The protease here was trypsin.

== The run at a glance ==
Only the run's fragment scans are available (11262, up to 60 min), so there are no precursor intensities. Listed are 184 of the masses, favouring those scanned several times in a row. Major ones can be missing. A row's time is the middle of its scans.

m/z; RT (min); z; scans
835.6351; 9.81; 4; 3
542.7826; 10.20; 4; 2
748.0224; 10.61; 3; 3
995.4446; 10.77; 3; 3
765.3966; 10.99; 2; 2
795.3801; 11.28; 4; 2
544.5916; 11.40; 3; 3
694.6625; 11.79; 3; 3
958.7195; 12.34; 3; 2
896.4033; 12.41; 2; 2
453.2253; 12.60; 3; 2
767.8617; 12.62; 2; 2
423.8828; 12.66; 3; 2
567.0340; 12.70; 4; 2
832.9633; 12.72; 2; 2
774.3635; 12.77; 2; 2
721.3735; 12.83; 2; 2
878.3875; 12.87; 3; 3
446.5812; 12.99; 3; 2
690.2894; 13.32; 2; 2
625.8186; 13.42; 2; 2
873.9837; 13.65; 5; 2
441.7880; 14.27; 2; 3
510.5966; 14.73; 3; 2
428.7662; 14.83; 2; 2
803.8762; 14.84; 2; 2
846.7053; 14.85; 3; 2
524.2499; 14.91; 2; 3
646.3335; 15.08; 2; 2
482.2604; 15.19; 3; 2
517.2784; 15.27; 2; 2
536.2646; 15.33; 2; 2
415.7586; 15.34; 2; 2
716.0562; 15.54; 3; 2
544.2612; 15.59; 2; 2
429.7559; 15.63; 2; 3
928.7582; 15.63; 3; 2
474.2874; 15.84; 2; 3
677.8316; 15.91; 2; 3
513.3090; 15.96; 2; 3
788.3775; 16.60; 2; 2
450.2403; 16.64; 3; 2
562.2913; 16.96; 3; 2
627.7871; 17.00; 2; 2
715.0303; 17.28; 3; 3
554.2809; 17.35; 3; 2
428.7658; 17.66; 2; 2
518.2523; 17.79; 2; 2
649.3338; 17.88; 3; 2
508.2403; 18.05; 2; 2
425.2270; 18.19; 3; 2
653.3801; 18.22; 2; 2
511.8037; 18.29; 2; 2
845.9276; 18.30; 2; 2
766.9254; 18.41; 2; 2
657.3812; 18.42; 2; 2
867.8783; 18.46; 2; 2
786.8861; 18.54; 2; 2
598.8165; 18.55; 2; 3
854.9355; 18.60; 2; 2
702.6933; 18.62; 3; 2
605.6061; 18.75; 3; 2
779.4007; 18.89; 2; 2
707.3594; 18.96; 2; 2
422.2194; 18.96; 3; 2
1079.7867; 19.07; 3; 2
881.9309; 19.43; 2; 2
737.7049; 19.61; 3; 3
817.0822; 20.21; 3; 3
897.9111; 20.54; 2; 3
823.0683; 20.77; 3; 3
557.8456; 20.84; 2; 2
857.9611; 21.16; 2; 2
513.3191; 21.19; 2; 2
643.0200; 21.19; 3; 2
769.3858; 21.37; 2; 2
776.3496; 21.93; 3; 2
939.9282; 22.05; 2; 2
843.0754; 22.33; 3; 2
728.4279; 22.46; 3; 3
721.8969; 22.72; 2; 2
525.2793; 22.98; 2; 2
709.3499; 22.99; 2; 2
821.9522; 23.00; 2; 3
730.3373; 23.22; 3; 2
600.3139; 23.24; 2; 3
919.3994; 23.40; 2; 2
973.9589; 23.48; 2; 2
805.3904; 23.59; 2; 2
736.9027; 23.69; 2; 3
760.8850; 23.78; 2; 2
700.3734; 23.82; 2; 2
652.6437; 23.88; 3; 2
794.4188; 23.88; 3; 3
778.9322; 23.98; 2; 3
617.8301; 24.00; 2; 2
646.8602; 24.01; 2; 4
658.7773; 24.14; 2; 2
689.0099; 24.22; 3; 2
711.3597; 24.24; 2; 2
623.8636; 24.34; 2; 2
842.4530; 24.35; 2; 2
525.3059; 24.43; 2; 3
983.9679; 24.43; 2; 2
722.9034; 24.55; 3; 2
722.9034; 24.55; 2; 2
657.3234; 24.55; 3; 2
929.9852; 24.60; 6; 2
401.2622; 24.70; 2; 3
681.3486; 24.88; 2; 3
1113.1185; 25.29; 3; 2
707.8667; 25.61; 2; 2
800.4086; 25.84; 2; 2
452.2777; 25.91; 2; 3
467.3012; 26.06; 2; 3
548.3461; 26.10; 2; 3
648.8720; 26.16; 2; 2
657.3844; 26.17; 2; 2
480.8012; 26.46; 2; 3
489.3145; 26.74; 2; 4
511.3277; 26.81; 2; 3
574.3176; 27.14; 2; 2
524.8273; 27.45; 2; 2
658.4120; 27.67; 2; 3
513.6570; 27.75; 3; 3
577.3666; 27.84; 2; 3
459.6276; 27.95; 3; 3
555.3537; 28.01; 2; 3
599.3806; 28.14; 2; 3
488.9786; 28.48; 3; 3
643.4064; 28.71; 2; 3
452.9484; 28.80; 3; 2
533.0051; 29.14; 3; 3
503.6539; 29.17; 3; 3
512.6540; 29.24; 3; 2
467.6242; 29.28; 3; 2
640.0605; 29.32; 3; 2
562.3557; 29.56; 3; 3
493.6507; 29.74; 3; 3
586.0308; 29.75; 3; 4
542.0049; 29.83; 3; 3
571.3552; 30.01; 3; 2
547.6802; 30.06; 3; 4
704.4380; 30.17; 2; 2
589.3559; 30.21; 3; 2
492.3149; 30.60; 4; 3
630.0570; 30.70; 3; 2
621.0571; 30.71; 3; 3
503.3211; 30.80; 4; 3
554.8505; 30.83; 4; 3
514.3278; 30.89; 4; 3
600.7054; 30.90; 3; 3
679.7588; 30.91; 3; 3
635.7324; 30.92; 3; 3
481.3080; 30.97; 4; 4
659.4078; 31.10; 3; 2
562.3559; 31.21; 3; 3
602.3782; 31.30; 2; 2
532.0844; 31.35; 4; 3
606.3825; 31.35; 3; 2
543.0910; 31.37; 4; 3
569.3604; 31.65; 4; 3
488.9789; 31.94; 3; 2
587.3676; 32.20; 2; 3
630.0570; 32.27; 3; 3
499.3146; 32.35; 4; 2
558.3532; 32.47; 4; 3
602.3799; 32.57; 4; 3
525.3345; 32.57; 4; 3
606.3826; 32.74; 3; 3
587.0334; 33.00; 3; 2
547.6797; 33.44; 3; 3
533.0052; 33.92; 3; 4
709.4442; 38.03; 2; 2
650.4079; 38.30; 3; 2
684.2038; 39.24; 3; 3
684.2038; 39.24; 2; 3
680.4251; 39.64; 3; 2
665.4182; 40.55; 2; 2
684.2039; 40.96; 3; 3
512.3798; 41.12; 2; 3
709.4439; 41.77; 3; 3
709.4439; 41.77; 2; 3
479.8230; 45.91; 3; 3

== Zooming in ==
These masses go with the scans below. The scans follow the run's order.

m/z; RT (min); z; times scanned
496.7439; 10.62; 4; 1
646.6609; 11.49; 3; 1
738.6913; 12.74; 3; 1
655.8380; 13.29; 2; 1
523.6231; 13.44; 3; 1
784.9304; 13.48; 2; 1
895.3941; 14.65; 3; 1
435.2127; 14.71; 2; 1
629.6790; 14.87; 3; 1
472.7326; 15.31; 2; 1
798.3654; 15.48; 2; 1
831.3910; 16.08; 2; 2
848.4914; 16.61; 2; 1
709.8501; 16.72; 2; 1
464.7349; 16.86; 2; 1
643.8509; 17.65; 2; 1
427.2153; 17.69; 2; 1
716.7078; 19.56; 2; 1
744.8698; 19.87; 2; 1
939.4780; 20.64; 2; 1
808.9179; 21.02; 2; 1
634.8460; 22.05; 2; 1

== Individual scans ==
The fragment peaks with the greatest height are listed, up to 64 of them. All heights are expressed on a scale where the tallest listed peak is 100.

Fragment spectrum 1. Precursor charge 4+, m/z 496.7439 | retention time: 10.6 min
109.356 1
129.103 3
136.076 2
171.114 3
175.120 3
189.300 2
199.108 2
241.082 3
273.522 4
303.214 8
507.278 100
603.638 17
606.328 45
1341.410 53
Leading candidate: WEEEAQPTPAAERGEKR, highly likely
Explained peaks:
ion	m/z
y1	175.120
y2	303.214
y9^2	507.278
y11^2	606.328
int. PT-CO	171.114
int. PT	199.108

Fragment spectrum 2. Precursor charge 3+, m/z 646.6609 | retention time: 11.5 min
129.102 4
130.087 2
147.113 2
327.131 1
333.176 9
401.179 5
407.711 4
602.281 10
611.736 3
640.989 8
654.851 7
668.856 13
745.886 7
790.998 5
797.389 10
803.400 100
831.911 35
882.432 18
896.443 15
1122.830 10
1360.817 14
Leading candidate: REDVSARPPAVSAPGDGEK, highly likely
Explained peaks:
ion	m/z
y1	147.113
y3	333.176
y6	602.281
b3	401.179
b7^2	407.711
b13^2	668.856
b15^2	745.886
b16^2	803.400
b17^2	831.911
b18^2	896.443
y1-H2O	129.102
y1-NH3	130.087
y18-H2O^2	882.432
b7-NH3	797.389
p-NH3^3	640.989
int. PGDG	327.131

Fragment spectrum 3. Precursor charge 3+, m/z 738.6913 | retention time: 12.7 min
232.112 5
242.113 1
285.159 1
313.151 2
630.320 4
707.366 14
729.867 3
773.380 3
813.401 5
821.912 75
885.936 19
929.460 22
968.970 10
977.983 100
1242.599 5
Leading candidate: C(cam)VPSGAPSAQPASGSLREETGR, highly likely
Explained peaks:
ion	m/z
y12^2	630.320
y14^2	729.867
y15^2	773.380
y16^2	821.912
y18^2	885.936
y19^2	929.460
y20^2	977.983
y12-NH3	1242.599
y16-NH3^2	813.401
y20-H2O^2	968.970
a2	232.112
int. PSG	242.113
int. PSGA	313.151

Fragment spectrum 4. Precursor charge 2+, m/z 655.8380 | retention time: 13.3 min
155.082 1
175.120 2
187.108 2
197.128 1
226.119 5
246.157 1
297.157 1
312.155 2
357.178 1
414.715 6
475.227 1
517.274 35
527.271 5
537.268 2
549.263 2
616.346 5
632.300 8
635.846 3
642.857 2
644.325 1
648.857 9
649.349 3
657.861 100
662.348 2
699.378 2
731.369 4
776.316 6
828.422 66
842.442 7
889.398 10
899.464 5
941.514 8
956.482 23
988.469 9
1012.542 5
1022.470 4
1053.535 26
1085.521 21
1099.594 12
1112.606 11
Leading candidate: SVAPGAPVDPTGSR, almost certain
Explained peaks:
ion	m/z
y1	175.120
y5	517.274
y6	632.300
y7	731.369
y8	828.422
y8^2	414.715
y9	899.464
y10	956.482
y11	1053.535
y11^2	527.271
b2	187.108
int. PG	155.082
int. PV	197.128
int. APG	226.119
int. APGA	297.157
int. PVD	312.155
int. PGAPVD	537.268

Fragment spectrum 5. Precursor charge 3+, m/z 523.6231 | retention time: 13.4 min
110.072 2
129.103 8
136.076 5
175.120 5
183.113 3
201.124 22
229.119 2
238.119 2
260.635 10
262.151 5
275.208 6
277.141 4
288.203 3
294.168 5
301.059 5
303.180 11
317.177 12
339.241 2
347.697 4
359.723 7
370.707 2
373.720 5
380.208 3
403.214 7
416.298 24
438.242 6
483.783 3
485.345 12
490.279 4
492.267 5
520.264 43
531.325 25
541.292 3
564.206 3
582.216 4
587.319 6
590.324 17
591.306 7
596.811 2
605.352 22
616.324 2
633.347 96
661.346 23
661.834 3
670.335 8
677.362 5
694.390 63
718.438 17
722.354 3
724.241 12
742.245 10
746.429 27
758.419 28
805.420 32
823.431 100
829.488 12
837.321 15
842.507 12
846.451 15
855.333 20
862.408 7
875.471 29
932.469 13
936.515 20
Leading candidate: HRPELIEYDKLR, almost certain
Explained peaks:
ion	m/z
y1	175.120
y2	288.203
y3	416.298
y4	531.325
y5	694.390
y5^2	347.697
y6	823.431
y7	936.515
b2	294.168
b4	520.264
b4^2	260.635
b5	633.347
b5^2	317.177
b6	746.429
b6^2	373.720
b7	875.471
b7^2	438.242
y5-NH3	677.362
y6-H2O	805.420
y6-H2O^2	403.214
b2-NH3	277.141
b5-NH3	616.324
a4	492.267
a5	605.352
a6	718.438
imm H	110.072
imm Y	136.076

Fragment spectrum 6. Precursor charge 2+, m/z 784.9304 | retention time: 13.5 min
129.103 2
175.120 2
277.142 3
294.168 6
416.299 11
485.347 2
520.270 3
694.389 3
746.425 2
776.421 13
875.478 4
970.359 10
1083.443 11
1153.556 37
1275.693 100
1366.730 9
Same neutral mass as scan 5, in a different charge state and at about the same time. The peaks in common include scan 5's b2, b4, b6, b7, y1, y3 and y5.
Leading candidate: HRPELIEYDKLR, almost certain
Explained peaks:
ion	m/z
y1	175.120
y3	416.299
y5	694.389
y10	1275.693
b2	294.168
b4	520.270
b6	746.425
b7	875.478
b9	1153.556
b2-NH3	277.142
p-NH3^2	776.421

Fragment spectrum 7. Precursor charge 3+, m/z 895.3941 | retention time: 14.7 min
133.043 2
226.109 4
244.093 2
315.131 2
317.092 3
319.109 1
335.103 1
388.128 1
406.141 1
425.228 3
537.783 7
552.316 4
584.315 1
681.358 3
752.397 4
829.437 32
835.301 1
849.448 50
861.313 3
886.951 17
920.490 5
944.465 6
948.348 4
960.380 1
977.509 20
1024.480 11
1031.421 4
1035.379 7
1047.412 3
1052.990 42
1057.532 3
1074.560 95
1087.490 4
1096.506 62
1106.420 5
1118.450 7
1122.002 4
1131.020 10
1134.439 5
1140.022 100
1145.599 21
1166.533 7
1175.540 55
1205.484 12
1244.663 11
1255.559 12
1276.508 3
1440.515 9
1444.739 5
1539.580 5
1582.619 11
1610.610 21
Leading candidate: SSC(cam)ASSGC(cam)DDGRAEVAPGAPAETIYR, almost certain
Explained peaks:
ion	m/z
y4	552.316
y5	681.358
y6	752.397
y7	849.448
y7^2	425.228
y8	920.490
y9	977.509
y10	1074.560
y10^2	537.783
y11	1145.599
y12	1244.663
y14	1444.739
y16^2	829.437
y17^2	886.951
y18^2	944.465
y19^2	1024.480
y20^2	1052.990
y21^2	1096.506
y22^2	1140.022
y23^2	1175.540
y24^2	1255.559
b3	335.103
b4	406.141
b14	1440.515
b15	1539.580
b16	1610.610
y10-NH3	1057.532
y22-H2O^2	1131.020
y23-H2O^2	1166.533
b3-H2O	317.092
b4-H2O	388.128
a16	1582.619
int. SC(cam)A	319.109
imm C(cam)	133.043

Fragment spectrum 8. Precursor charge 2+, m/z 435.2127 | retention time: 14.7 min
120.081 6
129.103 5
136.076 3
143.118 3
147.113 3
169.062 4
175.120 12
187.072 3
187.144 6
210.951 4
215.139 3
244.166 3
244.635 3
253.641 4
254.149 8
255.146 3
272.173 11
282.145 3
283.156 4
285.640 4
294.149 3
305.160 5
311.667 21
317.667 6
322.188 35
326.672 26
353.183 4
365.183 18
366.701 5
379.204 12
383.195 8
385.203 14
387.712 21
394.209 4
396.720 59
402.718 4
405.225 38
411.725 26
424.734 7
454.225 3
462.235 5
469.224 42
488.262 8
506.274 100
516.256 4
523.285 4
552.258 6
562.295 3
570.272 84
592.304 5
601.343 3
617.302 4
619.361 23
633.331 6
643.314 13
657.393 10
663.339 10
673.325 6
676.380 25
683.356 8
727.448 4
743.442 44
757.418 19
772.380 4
Leading candidate: EGLTM(ox)FR, almost certain
Explained peaks:
ion	m/z
y1	175.120
y2	322.188
y3	469.224
y4	570.272
y4^2	285.640
y5	683.356
b2	187.072
y2-NH3	305.160
y3-CH4SO	405.225
y4-CH4SO	506.274
y4-H2O	552.258
y4-CH4SO^2	253.641
y5-CH4SO	619.361
y6-CH4SO	676.380
b2-H2O	169.062
b3-H2O	282.145
b4-H2O	383.195
imm F	120.081

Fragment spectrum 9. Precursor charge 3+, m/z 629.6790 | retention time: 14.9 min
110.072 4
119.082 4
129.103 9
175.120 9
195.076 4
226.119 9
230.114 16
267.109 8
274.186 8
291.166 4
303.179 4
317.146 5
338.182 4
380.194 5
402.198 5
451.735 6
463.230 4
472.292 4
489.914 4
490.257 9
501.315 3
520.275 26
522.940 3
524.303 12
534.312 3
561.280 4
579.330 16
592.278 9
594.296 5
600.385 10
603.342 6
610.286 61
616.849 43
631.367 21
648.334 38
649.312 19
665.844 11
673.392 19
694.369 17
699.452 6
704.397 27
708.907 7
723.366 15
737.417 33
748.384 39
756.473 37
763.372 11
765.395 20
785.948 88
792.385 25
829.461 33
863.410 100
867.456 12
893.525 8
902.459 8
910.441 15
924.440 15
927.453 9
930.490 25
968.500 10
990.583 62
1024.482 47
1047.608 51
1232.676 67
Leading candidate: TQSPGALGQGPHGVVVVGAR, almost certain
Explained peaks:
ion	m/z
y1	175.120
y3	303.179
y5	501.315
y6	600.385
y7	699.452
y8	756.473
y9	893.525
y10	990.583
y11	1047.608
y11^2	524.303
y13	1232.676
y13^2	616.849
y14^2	673.392
y15^2	708.907
y16^2	737.417
y17^2	785.948
y18^2	829.461
b2	230.114
b3	317.146
int. PGA	226.119
imm H	110.072

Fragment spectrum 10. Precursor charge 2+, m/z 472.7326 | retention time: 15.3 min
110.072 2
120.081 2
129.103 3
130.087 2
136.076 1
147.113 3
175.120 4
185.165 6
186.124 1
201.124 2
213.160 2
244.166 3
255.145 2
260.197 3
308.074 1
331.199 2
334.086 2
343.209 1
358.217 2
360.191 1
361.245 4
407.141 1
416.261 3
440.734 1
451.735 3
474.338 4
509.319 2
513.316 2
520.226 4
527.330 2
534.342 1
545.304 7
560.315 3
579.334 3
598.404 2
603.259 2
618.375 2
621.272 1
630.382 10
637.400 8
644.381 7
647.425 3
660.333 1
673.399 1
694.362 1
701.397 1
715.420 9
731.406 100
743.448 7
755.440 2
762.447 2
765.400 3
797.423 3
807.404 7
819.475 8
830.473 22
Leading candidate: M(ox)C(cam)YLTIK, highly likely
Explained peaks:
ion	m/z
y1	147.113
y2	260.197
y3	361.245
y6	797.423
b2	308.074
y1-H2O	129.103
y1-NH3	130.087
b3-CH4SO	407.141
b4-CH4SO	520.226
b5-CH4SO	621.272
p-CH4SO^2	440.734
imm Y	136.076

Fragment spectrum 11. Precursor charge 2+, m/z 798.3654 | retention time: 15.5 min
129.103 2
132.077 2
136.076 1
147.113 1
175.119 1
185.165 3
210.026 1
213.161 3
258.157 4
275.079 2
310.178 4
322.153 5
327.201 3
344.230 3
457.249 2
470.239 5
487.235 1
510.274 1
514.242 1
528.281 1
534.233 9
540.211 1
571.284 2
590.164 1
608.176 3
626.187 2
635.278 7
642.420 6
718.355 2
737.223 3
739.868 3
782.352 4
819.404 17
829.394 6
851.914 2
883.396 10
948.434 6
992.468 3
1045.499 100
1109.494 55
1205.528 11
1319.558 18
Leading candidate: LVNC(cam)PETFTPDM(ox)R, almost certain
Explained peaks:
ion	m/z
y1	175.119
y2	322.153
y4	534.233
y5	635.278
y6	782.352
y7	883.396
y9	1109.494
b2	213.161
b3	327.201
b4	487.235
y2-CH4SO	258.157
y4-CH4SO	470.239
y5-CH4SO	571.284
y6-CH4SO	718.355
y7-CH4SO	819.404
y9-CH4SO	1045.499
y10-CH4SO	1205.528
b3-NH3	310.178
a2	185.165

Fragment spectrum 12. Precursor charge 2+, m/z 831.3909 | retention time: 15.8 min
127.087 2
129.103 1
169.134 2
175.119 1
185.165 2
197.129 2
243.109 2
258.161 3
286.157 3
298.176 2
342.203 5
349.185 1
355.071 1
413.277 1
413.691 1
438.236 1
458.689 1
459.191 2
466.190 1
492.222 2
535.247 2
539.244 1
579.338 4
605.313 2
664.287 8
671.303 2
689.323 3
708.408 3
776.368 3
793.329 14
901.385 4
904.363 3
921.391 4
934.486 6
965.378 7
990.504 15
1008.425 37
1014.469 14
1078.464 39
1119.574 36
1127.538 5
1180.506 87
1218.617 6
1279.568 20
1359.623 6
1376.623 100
Leading candidate: VWPVTASQEEGESSR, almost certain
Explained peaks:
ion	m/z
y1	175.119
y3	349.185
y5	535.247
y6	664.287
y7	793.329
y8	921.391
y9	1008.425
y11	1180.506
y12	1279.568
y13	1376.623
b2	286.157
b10	1127.538
y8-NH3	904.363
y13-NH3	1359.623
a2	258.161
int. PV-CO	169.134
int. PV	197.129
int. PVT	298.176

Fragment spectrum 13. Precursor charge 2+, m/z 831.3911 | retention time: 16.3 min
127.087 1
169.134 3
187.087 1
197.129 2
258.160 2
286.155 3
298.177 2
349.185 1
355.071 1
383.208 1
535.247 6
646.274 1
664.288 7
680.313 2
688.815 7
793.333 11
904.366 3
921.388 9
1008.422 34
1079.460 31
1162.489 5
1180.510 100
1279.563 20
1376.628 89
The same precursor as scan 12. Recurring here: scan 12's y3, y5, y6, y7, y8, y9, y11 and y13.
Leading candidate: VWPVTASQEEGESSR, almost certain
Explained peaks:
ion	m/z
y3	349.185
y5	535.247
y6	664.288
y7	793.333
y8	921.388
y9	1008.422
y10	1079.460
y11	1180.510
y13	1376.628
y13^2	688.815
b2	286.155
b3	383.208
y6-H2O	646.274
y8-NH3	904.366
y11-H2O	1162.489
a2	258.160
int. PV-CO	169.134
int. PV	197.129
int. PVT	298.177

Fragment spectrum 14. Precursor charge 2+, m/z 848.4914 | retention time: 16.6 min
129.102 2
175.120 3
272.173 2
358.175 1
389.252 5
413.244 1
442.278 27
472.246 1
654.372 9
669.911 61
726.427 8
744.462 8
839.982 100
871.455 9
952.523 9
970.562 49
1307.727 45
Leading candidate: NKDVLRPEIIEITR, highly likely
Explained peaks:
ion	m/z
y1	175.120
y3	389.252
y6	744.462
y8	970.562
y11^2	669.911
b3	358.175
b6	726.427
b8	952.523
b11	1307.727
b11^2	654.372
p-NH3^2	839.982

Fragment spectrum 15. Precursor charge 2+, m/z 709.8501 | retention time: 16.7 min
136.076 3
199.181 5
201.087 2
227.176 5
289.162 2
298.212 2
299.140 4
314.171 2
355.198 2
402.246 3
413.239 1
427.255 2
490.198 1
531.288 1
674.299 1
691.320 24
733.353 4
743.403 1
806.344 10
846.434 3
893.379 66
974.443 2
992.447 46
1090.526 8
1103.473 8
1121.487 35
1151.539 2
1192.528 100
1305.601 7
Leading candidate: ILAEVSDC(cam)ELGGR, almost certain
Explained peaks:
ion	m/z
y3	289.162
y4	402.246
y5	531.288
y6	691.320
y7	806.344
y8	893.379
y9	992.447
y10	1121.487
y11	1192.528
y12	1305.601
b2	227.176
b3	298.212
b4	427.255
y6-NH3	674.299
y9-H2O	974.443
y10-H2O	1103.473
a2	199.181
int. AE	201.087
int. LAE	314.171
int. LAEV	413.239

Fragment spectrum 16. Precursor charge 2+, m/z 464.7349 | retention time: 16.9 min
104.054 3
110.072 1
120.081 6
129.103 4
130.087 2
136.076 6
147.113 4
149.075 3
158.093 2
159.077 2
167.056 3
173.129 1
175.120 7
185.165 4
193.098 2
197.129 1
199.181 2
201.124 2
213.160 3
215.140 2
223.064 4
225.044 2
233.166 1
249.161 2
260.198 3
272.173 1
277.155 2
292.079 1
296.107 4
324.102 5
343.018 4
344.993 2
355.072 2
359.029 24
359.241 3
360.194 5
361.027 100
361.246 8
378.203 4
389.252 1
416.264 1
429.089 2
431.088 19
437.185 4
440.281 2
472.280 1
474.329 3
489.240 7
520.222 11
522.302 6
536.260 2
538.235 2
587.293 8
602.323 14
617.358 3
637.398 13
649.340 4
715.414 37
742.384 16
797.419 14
Compared with scan 10, the neutral mass is about 16.00 Da lighter. Shared peaks include that scan's y1, y2, y3 and y6. Shifted by that mass: that scan's b2 to 292.079.
Leading candidate: MC(cam)YLTIK, highly likely
Explained peaks:
ion	m/z
y1	147.113
y2	260.198
y3	361.246
y4	474.329
y5	637.398
y6	797.419
b2	292.079
y1-H2O	129.103
y1-NH3	130.087
imm M	104.054
imm Y	136.076

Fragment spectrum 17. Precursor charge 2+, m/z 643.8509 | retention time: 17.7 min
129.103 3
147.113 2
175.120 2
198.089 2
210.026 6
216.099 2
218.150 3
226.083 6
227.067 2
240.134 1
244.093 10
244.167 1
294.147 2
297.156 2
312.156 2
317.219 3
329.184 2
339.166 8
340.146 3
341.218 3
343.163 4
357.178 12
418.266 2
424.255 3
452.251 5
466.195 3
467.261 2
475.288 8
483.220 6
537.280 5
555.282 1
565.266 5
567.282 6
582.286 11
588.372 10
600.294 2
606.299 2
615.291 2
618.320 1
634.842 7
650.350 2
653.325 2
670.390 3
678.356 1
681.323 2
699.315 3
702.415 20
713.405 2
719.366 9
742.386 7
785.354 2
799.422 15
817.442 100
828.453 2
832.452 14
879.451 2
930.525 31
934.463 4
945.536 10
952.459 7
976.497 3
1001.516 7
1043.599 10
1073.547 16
Leading candidate: QDLIN(deam)NLGTVAK, highly likely
Explained peaks:
ion	m/z
y1	147.113
y2	218.150
y3	317.219
y4	418.266
y5	475.288
y6	588.372
y7	702.415
y8	817.442
y9	930.525
b2	244.093
b3	357.178
y1-H2O	129.103
b2-H2O	226.083
b2-NH3	227.067
b3-H2O	339.166
b4-H2O	452.251
b5-H2O	567.282
b6-H2O	681.323
a2	216.099
a3	329.184
p-H2O^2	634.842
int. IN(deam)N	343.163

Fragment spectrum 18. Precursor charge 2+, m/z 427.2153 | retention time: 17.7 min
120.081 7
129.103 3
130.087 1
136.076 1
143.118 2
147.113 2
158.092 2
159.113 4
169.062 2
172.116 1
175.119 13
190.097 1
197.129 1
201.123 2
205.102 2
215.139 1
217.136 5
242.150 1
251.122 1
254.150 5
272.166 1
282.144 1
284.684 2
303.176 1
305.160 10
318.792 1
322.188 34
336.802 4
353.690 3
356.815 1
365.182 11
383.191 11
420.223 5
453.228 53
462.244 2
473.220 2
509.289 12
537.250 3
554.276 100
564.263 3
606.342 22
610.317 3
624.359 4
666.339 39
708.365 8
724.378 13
Relative to scan 8, this peptide measures about 15.99 Da lighter. Recurring here: scan 8's y1 and y2. Moved by the same mass: scan 8's y3 to 453.228, y4 to 554.276.
Leading candidate: EGLTMFR, almost certain
Explained peaks:
ion	m/z
y1	175.119
y2	322.188
y3	453.228
y4	554.276
y6	724.378
y1-NH3	158.092
y2-NH3	305.160
y4-NH3	537.250
y6-H2O^2	353.690
b2-H2O	169.062
b3-H2O	282.144
b4-H2O	383.191
int. LT-H2O	197.129
int. LT	215.139
imm F	120.081

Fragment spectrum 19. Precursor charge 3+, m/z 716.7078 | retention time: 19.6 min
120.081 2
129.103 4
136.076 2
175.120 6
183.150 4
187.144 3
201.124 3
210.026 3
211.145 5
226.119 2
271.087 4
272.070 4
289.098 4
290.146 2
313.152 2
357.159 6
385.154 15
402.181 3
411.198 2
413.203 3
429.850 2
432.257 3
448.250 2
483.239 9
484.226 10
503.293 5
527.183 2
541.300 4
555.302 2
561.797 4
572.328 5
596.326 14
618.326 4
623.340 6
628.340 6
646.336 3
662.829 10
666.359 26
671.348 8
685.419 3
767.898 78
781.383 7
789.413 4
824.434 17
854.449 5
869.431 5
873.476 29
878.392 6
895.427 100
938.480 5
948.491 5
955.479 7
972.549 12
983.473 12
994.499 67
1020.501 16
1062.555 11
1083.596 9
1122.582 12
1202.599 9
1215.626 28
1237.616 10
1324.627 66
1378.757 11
Leading candidate: QC(cam)IVLPISDKVNDYAASVR, almost certain
Explained peaks:
ion	m/z
y1	175.120
y4	432.257
y5	503.293
y6	666.359
y7	781.383
y8	895.427
y9	994.499
y10	1122.582
y10^2	561.797
y11	1237.616
y12^2	662.829
y14^2	767.898
y15^2	824.434
b2	289.098
b3	402.181
y8-NH3	878.392
b2-H2O	271.087
b2-NH3	272.070
b3-NH3	385.154
b4-H2O	483.239
b4-NH3	484.226
b5-H2O	596.326
int. LP-CO	183.150
int. IS	201.124
int. LP	211.145
int. PISD	413.203
int. PISDK	541.300
imm Y	136.076

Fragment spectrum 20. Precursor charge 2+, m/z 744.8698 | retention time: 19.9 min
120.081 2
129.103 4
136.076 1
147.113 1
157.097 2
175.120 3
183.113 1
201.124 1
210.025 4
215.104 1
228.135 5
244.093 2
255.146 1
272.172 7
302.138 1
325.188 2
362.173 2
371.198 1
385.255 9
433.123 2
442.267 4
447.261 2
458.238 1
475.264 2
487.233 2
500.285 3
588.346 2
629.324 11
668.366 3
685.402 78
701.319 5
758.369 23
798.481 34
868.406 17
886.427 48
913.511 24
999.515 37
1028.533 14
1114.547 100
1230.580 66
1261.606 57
Leading candidate: GAVFDIQEEDLPR, almost certain
Explained peaks:
ion	m/z
y1	175.120
y2	272.172
y3	385.255
y4	500.285
y5	629.324
y6	758.369
y7	886.427
y8	999.515
y9	1114.547
y10	1261.606
b3	228.135
y2-NH3	255.146
y7-H2O	868.406
int. VFD	362.173
imm F	120.081

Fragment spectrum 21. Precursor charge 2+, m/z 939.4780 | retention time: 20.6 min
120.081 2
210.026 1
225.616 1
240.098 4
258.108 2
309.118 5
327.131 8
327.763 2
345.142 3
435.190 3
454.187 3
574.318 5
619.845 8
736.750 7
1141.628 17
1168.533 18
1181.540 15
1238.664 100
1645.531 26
Leading candidate: EQSFFPPSVANVAVQEK isolated at M+1, highly likely
Explained peaks:
ion	m/z
y5	574.318
y11	1141.628
y12	1238.664
y12^2	619.845
b2	258.108
b3	345.142
b2-H2O	240.098
b3-H2O	327.131
imm F	120.081

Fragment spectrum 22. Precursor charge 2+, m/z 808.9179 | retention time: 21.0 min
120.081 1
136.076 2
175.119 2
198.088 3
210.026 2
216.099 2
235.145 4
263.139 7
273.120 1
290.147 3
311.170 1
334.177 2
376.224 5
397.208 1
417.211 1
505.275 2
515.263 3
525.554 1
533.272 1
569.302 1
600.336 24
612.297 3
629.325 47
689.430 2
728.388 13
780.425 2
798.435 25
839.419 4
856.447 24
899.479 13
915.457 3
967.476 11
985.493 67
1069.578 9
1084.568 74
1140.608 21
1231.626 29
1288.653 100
Leading candidate: GSALGFVEQVPLEDR, almost certain
Explained peaks:
ion	m/z
y1	175.119
y2	290.147
y5	629.325
y6	728.388
y7	856.447
y8	985.493
y9	1084.568
y10	1231.626
y11	1288.653
b3	216.099
b6	533.272
y2-NH3	273.120
y5-NH3	612.297
y7-NH3	839.419
y8-H2O	967.476
b3-H2O	198.088
b4-H2O	311.170
b6-H2O	515.263
a6	505.275
imm F	120.081

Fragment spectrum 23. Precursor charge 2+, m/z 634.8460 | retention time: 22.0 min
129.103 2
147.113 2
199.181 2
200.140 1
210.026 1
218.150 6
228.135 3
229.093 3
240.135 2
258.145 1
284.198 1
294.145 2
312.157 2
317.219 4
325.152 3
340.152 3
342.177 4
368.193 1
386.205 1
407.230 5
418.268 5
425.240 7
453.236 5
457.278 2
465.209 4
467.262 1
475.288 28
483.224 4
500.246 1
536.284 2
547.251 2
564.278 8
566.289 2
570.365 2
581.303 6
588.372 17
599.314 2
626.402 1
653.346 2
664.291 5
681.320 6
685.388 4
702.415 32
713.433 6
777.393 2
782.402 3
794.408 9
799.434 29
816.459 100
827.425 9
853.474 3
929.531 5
Compared with scan 17, the neutral mass is about 18.01 Da lighter. Recurring here: scan 17's y1, y2, y3, y4, y5, y6 and y7.
Leading candidate: (pyro)-QDLINNLGTVAK, almost certain
Explained peaks:
ion	m/z
y1	147.113
y2	218.150
y3	317.219
y4	418.268
y5	475.288
y6	588.372
y7	702.415
y8	816.459
b3	340.152
b4	453.236
b6	681.320
b7	794.408
y1-H2O	129.103
y2-H2O	200.140
y5-H2O	457.278
y6-H2O	570.365
y7-NH3	685.388
y8-NH3	799.434
b6-NH3	664.291
a3	312.157
a4	425.240
int. IN	228.135
int. NN	229.093
int. GTV-H2O	240.135
int. GTV	258.145
int. INN	342.177
int. NLGT	386.205

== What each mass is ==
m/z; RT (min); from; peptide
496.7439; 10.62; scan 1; WEEEAQPTPAAERGEKR
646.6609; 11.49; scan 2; REDVSARPPAVSAPGDGEK
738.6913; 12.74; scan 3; C(cam)VPSGAPSAQPASGSLREETGR
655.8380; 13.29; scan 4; SVAPGAPVDPTGSR
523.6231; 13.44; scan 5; HRPELIEYDKLR
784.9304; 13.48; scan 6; HRPELIEYDKLR
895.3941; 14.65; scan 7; SSC(cam)ASSGC(cam)DDGRAEVAPGAPAETIYR
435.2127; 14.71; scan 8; EGLTM(ox)FR
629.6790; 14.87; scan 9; TQSPGALGQGPHGVVVVGAR
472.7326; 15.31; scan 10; M(ox)C(cam)YLTIK
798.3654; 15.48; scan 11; LVNC(cam)PETFTPDM(ox)R
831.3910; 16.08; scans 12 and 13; VWPVTASQEEGESSR
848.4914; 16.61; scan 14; NKDVLRPEIIEITR
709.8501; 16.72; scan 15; ILAEVSDC(cam)ELGGR
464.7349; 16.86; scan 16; MC(cam)YLTIK
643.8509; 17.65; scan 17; QDLIN(deam)NLGTVAK
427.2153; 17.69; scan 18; EGLTMFR
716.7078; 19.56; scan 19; QC(cam)IVLPISDKVNDYAASVR
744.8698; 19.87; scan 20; GAVFDIQEEDLPR
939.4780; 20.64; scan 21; EQSFFPPSVANVAVQEK isolated at M+1
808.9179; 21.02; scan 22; GSALGFVEQVPLEDR
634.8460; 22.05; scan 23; (pyro)-QDLINNLGTVAK